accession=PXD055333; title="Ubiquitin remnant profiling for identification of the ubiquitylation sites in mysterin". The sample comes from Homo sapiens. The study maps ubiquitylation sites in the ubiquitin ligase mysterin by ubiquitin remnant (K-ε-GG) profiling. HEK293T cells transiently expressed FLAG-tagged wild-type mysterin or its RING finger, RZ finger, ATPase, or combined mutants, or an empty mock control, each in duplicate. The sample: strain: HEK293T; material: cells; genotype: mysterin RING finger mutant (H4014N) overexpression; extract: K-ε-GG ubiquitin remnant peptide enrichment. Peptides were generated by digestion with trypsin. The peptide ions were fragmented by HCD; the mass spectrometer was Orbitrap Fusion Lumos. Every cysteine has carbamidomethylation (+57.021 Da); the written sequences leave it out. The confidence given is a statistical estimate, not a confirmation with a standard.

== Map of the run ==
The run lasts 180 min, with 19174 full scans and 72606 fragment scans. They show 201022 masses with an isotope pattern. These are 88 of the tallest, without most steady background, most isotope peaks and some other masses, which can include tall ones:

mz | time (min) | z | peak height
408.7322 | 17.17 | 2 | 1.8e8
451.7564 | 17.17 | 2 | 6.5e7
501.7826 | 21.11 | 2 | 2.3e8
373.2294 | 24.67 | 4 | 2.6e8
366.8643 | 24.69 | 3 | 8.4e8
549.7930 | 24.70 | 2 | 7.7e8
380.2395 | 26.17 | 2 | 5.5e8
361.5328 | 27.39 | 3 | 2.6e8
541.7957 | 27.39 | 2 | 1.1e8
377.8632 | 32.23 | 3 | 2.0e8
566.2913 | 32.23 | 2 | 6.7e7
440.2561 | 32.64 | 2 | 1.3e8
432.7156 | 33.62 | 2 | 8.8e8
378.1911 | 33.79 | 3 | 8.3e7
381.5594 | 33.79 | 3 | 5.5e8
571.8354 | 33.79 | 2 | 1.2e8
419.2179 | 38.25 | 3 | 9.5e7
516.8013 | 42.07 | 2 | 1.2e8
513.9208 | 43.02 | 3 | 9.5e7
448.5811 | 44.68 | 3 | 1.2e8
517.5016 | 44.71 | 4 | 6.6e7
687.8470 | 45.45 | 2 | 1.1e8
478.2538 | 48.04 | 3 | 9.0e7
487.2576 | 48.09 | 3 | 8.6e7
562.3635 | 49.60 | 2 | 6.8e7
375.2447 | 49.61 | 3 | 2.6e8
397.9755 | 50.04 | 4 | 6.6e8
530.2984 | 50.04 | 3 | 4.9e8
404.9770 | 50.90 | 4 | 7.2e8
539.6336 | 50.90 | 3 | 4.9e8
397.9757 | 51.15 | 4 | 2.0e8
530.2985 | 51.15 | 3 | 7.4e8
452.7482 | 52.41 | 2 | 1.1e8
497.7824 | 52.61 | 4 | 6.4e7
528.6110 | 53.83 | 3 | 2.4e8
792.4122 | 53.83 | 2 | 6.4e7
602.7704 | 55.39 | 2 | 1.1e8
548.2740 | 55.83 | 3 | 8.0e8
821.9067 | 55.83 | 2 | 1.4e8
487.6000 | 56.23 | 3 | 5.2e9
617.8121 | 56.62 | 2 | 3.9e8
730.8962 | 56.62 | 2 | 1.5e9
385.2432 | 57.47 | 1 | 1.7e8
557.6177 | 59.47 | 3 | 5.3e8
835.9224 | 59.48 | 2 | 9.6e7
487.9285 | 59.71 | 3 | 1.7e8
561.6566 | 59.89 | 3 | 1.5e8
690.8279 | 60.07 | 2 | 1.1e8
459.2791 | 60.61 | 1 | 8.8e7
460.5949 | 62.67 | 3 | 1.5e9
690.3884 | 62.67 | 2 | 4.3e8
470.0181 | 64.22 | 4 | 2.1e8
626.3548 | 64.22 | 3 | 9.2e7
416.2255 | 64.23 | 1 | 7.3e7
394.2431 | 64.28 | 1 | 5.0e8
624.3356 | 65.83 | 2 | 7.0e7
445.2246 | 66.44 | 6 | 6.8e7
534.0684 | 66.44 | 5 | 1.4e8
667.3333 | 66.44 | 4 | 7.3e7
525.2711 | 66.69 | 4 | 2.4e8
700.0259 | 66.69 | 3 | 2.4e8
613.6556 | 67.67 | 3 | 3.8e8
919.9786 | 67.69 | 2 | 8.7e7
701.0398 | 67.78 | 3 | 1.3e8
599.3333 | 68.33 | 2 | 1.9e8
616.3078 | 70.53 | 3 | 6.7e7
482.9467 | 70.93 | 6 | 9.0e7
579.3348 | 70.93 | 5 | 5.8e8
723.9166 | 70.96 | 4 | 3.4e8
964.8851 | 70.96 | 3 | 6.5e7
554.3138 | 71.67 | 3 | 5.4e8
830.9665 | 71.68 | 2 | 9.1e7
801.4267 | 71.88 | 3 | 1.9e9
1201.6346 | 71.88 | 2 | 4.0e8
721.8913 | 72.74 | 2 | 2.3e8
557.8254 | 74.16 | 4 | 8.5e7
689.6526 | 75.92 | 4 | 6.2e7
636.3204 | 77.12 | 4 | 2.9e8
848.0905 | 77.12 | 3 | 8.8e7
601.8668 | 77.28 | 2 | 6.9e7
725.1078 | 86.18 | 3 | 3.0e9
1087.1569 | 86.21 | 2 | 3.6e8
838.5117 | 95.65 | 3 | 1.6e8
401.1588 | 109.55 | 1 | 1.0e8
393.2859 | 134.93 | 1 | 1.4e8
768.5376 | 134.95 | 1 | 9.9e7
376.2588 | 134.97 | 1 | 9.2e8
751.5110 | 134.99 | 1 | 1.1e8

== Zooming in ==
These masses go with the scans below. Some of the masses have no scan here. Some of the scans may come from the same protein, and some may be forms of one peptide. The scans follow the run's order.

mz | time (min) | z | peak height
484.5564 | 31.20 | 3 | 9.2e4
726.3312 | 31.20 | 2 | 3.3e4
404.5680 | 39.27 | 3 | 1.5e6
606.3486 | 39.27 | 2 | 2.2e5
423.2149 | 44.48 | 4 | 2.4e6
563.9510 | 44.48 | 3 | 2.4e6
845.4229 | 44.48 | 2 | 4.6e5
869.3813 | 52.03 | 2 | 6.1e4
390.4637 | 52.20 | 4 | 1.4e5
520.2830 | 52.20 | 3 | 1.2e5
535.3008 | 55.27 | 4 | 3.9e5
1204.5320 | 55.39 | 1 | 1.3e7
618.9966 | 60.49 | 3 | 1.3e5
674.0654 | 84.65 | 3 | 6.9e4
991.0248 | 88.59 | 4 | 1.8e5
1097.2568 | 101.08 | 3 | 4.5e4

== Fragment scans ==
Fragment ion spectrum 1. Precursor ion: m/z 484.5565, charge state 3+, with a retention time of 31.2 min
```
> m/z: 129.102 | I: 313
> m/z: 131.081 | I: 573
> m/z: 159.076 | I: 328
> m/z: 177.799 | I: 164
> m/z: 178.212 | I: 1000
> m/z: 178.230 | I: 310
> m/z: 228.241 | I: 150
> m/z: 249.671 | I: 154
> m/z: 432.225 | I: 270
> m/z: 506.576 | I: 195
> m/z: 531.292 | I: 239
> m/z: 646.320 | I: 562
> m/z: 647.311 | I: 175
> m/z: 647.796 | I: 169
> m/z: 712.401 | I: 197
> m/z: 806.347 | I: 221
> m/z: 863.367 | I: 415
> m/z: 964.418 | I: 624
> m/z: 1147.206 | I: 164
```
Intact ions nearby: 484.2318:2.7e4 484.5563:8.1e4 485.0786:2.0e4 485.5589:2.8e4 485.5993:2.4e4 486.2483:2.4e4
Marked peaks: 432.23 (y3 +QER); 531.29 (y4 +V); 863.37 (y7 +GCD); 964.42 (y8 +T); 159.08 (b2 +SA); 646.32 (b6); 806.35 (b7 +C); 131.08 (a2)
Plausible peptides:
1. SASK(gg)TGCDVQER (prob. 0.99)

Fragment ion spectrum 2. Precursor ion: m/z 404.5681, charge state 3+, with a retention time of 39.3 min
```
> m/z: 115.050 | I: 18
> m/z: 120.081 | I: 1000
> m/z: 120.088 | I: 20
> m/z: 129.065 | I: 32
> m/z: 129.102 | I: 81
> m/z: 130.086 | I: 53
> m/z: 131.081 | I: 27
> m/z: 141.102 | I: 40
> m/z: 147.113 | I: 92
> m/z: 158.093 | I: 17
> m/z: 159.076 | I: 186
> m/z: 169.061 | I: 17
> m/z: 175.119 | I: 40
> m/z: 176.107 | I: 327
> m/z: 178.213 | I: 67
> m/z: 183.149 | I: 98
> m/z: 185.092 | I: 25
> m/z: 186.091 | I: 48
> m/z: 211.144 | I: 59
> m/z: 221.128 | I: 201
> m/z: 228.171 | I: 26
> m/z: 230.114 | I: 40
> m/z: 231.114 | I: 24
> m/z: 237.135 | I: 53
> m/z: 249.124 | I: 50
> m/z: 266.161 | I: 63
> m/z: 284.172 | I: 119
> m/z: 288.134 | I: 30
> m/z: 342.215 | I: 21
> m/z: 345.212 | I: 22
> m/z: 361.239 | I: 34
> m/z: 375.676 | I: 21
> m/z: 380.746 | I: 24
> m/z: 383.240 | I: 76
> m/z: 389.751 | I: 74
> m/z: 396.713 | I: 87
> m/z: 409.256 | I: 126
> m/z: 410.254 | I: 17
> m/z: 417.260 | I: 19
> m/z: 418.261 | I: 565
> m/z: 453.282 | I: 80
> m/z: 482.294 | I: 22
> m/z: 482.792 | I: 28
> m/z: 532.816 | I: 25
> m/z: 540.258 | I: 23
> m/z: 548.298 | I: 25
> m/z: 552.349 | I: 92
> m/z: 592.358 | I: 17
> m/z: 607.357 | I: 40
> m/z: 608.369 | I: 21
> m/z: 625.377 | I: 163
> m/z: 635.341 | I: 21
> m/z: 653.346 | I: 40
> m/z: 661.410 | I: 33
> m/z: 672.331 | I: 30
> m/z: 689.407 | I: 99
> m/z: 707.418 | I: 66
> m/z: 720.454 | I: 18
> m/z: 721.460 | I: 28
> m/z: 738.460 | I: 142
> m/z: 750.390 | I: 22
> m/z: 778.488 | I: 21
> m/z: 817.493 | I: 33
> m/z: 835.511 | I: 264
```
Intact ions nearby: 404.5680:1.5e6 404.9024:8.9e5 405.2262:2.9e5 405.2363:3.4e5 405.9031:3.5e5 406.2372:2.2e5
Marked peaks: 147.11 (y1 +K); 284.17 (y2 +H); 383.24 (y3 +V); 625.38 (y4 +K(gg)); 738.46 (y5 +L); 835.51 (y6 +P); 418.26 (y6++); 482.29 (y8++ +GA); 532.82 (y9++ +T); 249.12 (b2 +FT); 129.10 (y1-H2O); 130.09 (y1-NH3); 266.16 (y2-H2O); 231.11 (b2-H2O); 288.13 (b3-H2O); 221.13 (a2); 129.07 (internal GA); 131.08 (internal TG-CO); 159.08 (internal TG); 183.15 (internal PL-CO); 211.14 (internal PL); 230.11 (internal TGA); 237.14 (internal VH); 342.22 (internal K(gg)V); 453.28 (internal PLK(gg)); 552.35 (internal PLK(gg)V); 592.36 (internal LK(gg)VH); 689.41 (internal PLK(gg)VH); 120.08 (F immonium)
Plausible peptides:
1. FTGAPLK(gg)VHK (prob. 0.99)

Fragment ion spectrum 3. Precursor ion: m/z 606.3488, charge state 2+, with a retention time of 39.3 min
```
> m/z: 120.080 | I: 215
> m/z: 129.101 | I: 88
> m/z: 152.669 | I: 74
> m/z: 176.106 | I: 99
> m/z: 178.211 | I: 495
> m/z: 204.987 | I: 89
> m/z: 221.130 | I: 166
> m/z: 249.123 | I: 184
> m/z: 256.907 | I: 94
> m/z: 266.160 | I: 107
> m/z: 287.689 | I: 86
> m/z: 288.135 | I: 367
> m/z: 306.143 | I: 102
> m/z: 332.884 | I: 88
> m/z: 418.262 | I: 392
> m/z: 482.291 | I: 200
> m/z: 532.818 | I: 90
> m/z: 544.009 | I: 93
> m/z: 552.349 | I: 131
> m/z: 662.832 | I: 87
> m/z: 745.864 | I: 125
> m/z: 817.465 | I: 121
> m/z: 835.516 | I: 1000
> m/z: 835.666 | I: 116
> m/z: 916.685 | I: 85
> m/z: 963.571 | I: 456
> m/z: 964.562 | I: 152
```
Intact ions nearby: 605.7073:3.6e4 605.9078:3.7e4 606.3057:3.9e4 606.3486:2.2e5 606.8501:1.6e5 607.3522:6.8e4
The same neutral mass as scan 2, at another charge and at about the same time. The peaks in common include scan 2's b2, y6, y6++, y8++ and y9++.
Marked peaks: 835.52 (y6); 418.26 (y6++); 963.57 (y8 +GA); 482.29 (y8++); 532.82 (y9++ +T); 249.12 (b2 +FT); 306.14 (b3 +G); 129.10 (y1-H2O); 266.16 (y2-H2O); 288.14 (b3-H2O); 221.13 (a2); 552.35 (internal PLK(gg)V); 120.08 (F immonium)
Plausible peptides:
1. FTGAPLK(gg)VHK (prob. 0.85)

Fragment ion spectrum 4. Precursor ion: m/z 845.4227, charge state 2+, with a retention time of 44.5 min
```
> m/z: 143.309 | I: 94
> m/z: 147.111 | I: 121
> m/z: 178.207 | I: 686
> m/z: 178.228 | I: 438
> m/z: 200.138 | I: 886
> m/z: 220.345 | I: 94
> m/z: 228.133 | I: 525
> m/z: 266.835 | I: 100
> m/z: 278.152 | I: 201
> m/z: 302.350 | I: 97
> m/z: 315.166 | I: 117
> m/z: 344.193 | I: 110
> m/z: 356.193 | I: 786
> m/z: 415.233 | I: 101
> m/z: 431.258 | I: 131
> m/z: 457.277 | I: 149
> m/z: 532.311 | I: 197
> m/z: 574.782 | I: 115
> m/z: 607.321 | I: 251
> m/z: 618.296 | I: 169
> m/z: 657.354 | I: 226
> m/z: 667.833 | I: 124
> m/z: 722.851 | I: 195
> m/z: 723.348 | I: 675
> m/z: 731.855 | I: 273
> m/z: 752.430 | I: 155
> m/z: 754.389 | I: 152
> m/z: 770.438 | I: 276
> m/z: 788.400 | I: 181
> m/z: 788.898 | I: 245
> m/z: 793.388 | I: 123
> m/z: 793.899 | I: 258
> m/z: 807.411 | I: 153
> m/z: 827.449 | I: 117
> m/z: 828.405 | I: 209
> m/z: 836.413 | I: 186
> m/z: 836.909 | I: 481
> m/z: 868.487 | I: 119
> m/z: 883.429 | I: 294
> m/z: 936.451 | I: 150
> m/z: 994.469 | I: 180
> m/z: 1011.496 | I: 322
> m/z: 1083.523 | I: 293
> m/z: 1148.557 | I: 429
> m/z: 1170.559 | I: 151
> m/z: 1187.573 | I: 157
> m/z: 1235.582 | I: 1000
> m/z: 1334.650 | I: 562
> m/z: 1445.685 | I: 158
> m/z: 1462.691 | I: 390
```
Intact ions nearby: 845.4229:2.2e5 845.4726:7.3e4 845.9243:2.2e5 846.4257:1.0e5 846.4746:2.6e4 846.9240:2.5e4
Marked peaks: 147.11 (y1 +K); 278.15 (y2 +M); 607.32 (y4 +SK(gg)); 754.39 (y5 +F); 883.43 (y6 +E); 1011.50 (y7 +Q); 1148.56 (y8 +H); 574.78 (y8++); 1235.58 (y9 +S); 618.30 (y9++); 1334.65 (y10 +V); 667.83 (y10++); 1462.69 (y11 +Q); 731.86 (y11++); 788.40 (y12++ +I); 228.13 (b2 +NI); 356.19 (b3 +Q); 807.41 (b7); 936.45 (b8 +E); 1083.52 (b9 +F); 1170.56 (b10 +S); 994.47 (y7-NH3); 1445.69 (y11-NH3); 722.85 (y11-H2O++); 723.35 (y11-NH3++); 200.14 (a2); 836.41 (precursor-H2O++); 836.91 (precursor-NH3++); 315.17 (internal QVS); 788.90 (y12++ isotope)
Plausible peptides:
1. NIQVSHQEFSK(gg)MK (prob. 0.99)

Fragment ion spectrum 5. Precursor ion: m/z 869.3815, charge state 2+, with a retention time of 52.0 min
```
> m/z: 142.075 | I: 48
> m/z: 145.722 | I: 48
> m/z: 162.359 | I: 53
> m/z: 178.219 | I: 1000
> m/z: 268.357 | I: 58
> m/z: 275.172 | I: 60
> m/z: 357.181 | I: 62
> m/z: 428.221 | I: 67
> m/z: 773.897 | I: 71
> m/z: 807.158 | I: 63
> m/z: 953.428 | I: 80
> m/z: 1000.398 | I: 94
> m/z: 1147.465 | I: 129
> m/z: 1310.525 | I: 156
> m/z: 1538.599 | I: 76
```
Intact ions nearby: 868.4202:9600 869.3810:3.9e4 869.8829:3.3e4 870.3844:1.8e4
Marked peaks: 1000.40 (y9); 1147.47 (y10 +F); 1310.53 (y11 +Y); 428.22 (b3 +GQK(gg))
Plausible peptides:
1. GQK(gg)YFDSGDYNMAK (prob. 0.60)

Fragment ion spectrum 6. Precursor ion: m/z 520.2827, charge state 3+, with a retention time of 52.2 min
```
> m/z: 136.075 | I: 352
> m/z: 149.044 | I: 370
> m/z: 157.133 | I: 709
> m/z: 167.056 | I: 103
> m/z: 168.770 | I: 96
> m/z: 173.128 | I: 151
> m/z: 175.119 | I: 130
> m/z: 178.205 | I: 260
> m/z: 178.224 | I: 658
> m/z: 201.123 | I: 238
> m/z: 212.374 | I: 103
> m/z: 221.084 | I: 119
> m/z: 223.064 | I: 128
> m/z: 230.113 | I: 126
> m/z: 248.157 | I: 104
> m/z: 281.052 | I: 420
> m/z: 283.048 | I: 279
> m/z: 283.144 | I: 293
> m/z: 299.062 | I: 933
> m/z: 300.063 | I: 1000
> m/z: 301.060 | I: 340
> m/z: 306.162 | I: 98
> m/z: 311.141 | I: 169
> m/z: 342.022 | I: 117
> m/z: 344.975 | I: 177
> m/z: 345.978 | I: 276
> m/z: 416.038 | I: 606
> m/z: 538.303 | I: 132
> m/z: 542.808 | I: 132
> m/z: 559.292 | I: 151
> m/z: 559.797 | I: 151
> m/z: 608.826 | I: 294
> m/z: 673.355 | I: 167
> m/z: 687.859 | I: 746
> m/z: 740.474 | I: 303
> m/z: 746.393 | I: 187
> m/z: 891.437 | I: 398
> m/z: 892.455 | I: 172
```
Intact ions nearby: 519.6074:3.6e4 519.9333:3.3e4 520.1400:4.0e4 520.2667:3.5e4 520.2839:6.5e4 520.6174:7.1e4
Marked peaks: 175.12 (y1 +R); 538.30 (y4 +SYL); 746.39 (y6 +AH); 559.29 (y8++ +EK(gg)); 608.83 (y9++ +V); 687.86 (y11++ +SA); 157.13 (a2); 136.08 (Y immonium); 559.80 (y8++ isotope)
Plausible peptides:
1. AISAVEK(gg)AHSYLR (prob. 0.99)

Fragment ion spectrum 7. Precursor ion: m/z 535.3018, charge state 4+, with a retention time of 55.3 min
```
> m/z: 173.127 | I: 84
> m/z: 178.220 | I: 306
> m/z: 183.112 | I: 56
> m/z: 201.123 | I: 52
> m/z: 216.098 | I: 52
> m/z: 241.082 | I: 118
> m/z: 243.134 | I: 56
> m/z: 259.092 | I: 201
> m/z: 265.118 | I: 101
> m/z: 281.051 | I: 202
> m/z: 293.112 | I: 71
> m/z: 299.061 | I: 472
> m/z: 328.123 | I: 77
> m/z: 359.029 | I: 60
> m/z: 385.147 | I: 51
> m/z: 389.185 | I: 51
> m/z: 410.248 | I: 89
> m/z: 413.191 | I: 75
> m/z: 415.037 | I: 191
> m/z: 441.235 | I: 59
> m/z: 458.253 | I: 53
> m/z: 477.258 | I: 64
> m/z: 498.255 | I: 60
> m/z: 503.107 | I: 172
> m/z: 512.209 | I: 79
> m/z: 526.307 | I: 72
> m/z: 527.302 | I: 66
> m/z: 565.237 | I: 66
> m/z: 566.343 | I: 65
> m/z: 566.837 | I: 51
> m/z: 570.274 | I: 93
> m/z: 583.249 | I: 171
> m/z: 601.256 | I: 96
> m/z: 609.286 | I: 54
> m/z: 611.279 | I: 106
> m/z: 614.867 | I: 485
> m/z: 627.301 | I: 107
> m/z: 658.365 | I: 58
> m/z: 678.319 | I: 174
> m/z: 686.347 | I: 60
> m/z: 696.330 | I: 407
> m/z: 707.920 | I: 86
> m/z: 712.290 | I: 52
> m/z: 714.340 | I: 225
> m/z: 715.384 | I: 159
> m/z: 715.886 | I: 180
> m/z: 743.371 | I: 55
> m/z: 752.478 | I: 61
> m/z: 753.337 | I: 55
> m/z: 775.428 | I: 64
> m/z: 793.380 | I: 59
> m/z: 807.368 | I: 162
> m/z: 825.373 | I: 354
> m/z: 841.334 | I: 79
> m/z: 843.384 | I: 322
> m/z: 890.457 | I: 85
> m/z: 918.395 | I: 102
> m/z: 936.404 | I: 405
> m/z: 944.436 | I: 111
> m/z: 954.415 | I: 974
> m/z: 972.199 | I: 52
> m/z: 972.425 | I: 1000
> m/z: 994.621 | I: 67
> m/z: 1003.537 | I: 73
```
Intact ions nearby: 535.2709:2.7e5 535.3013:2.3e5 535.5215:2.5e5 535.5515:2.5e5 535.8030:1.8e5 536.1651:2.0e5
Marked peaks: 526.31 (y4); 752.48 (y6 +II); 994.62 (y7 +K(gg)); 566.34 (y8++ +H); 614.87 (y9++ +P); 410.25 (y9+++); 707.92 (y11++ +SV); 512.21 (b5); 611.28 (b6 +V); 793.38 (b8-H2O)
Plausible peptides:
1. TSHGEVISVPHK(gg)IITHLR (prob. 0.90)

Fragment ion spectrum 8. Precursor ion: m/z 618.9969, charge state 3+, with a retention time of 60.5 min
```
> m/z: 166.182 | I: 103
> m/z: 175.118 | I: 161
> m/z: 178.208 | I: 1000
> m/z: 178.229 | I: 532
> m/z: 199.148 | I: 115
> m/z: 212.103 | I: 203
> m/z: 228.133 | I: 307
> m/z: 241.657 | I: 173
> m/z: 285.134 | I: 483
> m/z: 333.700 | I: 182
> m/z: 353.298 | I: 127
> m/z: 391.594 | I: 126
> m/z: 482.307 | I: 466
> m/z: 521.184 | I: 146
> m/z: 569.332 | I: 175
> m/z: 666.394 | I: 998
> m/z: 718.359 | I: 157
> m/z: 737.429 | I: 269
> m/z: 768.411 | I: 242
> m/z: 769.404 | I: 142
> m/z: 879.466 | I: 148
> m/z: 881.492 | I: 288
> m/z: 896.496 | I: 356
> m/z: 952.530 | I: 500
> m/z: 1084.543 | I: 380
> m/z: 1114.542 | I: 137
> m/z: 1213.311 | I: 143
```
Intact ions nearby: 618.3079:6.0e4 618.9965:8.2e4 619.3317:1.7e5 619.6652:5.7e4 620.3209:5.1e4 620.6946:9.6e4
Marked peaks: 175.12 (y1 +R); 482.31 (y4 +PPL); 241.66 (y4++); 666.39 (y6 +PS); 333.70 (y6++); 737.43 (y7 +A); 1084.54 (y10 +SME); 212.10 (b3-H2O)
Plausible peptides:
1. ASAVLSK(gg)SMEAPSPPLR (prob. 0.90)

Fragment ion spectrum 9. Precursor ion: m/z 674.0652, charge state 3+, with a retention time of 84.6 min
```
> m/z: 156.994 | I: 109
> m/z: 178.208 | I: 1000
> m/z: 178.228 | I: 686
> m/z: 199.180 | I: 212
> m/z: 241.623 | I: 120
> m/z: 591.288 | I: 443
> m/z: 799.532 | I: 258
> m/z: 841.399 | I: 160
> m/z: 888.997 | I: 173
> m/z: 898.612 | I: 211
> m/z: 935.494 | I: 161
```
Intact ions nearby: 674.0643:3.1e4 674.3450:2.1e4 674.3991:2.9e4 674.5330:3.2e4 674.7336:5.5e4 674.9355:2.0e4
Marked peaks: 799.53 (y6); 898.61 (y7 +V); 889.00 (y16-NH3++); 199.18 (a2)
Plausible peptides:
1. LLQVGEEGPQAVAK(gg)LLIK (prob. 0.55)
2. LLQVGEEGPQAVAKLLIK(gg) (prob. 0.05)
The fragments leave the site open.

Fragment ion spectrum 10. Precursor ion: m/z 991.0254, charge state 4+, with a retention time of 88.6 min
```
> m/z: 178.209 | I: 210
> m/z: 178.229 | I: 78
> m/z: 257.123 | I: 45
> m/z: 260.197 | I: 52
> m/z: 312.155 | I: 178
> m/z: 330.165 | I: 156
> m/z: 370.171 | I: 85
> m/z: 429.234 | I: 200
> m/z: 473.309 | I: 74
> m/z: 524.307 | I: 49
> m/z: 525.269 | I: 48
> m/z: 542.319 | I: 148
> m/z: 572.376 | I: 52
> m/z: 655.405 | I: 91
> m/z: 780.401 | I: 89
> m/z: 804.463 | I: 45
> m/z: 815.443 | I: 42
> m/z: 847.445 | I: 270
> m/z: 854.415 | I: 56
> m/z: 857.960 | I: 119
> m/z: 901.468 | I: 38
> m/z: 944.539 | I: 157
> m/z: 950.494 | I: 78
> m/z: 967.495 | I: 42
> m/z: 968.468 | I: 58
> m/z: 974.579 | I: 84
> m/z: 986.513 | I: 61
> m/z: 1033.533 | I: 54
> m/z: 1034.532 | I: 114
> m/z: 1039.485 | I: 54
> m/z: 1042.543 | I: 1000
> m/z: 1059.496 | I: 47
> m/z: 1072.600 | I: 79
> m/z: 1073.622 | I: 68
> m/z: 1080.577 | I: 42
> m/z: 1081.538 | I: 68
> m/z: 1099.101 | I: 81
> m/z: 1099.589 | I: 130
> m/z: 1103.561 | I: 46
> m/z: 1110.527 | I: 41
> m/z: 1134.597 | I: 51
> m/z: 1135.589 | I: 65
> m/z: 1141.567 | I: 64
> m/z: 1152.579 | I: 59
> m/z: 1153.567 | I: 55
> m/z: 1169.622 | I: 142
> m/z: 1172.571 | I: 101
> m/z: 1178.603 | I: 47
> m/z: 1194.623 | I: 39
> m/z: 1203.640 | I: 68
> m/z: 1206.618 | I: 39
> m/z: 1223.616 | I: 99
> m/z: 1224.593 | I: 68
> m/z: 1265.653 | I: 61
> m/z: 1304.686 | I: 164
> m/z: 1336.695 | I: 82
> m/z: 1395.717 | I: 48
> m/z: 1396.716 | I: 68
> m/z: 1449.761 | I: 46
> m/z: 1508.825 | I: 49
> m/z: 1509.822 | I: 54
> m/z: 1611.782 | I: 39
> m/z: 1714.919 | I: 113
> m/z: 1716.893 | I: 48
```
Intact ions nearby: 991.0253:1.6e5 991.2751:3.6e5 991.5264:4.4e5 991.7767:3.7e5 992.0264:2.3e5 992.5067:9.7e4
Marked peaks: 260.20 (y2 +LK); 473.31 (y4 +NV); 572.38 (y5 +V); 944.54 (y9); 1072.60 (y10 +Q); 1203.64 (y11 +M); 1304.69 (y12 +T); 1714.92 (y15 +PAK(gg)); 857.96 (y15++); 950.49 (y17++ +AN); 1042.54 (y19++ +PS); 1134.60 (y21++ +AI); 330.17 (b3 +DTI); 429.23 (b4 +V); 542.32 (b5 +L); 655.41 (b6 +L); 1169.62 (b10); 1395.72 (b12 +PE); 847.45 (b15++ +LNA); 1033.53 (y19-H2O++); 312.16 (b3-H2O); 524.31 (b5-H2O); 986.51 (precursor-H2O++++); 257.12 (internal NAA); 370.17 (internal PSAN); 525.27 (internal PELNA); 1396.72 (b12 isotope)
Plausible peptides:
1. DTIVLLCKPEPELNAAIPSANPAK(gg)TMQGSEVVNVLK (prob. 0.99)

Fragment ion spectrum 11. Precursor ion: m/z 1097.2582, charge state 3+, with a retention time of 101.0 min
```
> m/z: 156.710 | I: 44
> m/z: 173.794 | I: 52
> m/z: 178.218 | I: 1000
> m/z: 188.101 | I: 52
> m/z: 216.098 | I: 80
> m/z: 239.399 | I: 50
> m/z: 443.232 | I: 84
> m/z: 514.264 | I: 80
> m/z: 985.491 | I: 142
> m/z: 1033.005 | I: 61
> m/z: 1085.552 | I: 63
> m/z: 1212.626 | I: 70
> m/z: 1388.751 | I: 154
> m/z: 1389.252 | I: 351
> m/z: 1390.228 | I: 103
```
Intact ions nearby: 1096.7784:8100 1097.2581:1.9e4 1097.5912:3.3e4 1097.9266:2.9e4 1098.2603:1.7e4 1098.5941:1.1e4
Marked peaks: 985.49 (y10); 1388.75 (y25++); 216.10 (b2 +NT); 443.23 (b4 +NL); 514.26 (b5 +A); 1212.63 (b11); 188.10 (a2); 1389.25 (y25++ isotope)
Plausible peptides:
1. NTNLAPSLQLCQLGVK(gg)LLQVGEEGPQAVAK (prob. 0.60)

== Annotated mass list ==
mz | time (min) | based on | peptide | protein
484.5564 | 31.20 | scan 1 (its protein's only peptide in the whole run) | SASK(gg)TGCDVQER | AFG2B (rests on one peptide)
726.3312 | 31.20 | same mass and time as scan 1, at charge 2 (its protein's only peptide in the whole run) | SASK(gg)TGCDVQER | AFG2B (rests on one peptide)
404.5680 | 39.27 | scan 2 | FTGAPLK(gg)VHK | MTX1
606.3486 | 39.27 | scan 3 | FTGAPLK(gg)VHK | MTX1
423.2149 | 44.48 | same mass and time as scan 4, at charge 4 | NIQVSHQEFSK(gg)MK | PDCD6IP
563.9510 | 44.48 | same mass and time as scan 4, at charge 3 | NIQVSHQEFSK(gg)MK | PDCD6IP
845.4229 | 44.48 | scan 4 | NIQVSHQEFSK(gg)MK | PDCD6IP
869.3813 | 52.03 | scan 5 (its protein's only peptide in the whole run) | GQK(gg)YFDSGDYNMAK (uncertain) | ENSA (or a close relative), if the peptide is right (rests on one peptide)
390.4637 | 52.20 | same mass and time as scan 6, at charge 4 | AISAVEK(gg)AHSYLR | ESPL1
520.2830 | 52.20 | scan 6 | AISAVEK(gg)AHSYLR | ESPL1
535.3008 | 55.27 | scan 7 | TSHGEVISVPHK(gg)IITHLR | MTX1
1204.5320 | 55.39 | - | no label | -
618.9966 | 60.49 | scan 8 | ASAVLSK(gg)SMEAPSPPLR | ESPL1
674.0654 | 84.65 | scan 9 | LLQVGEEGPQAVAK(gg)LLIK (uncertain) | ESPL1, if the peptide is right
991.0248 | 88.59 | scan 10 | DTIVLLCKPEPELNAAIPSANPAK(gg)TMQGSEVVNVLK | PDCD6IP
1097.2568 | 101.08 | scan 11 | NTNLAPSLQLCQLGVK(gg)LLQVGEEGPQAVAK (uncertain) | ESPL1, if the peptide is right

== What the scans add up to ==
- Scans 2, 3 and 7: 2 peptides of Metaxin-1 (MTX1, Q13505). These scans cover residues 181-190 and 207-224 of its 466 residues.
- Scans 4 and 10: 2 peptides of Programmed cell death 6-interacting protein (PDCD6IP, Q8WUM4). These scans cover residues 518-553 and 628-640 of its 868 residues.
- Scans 6 and 8: 2 peptides of Separin (ESPL1, Q14674). These scans cover residues 271-283 and 318-334 of its 2120 residues. Scans 9 and 11 may belong here too.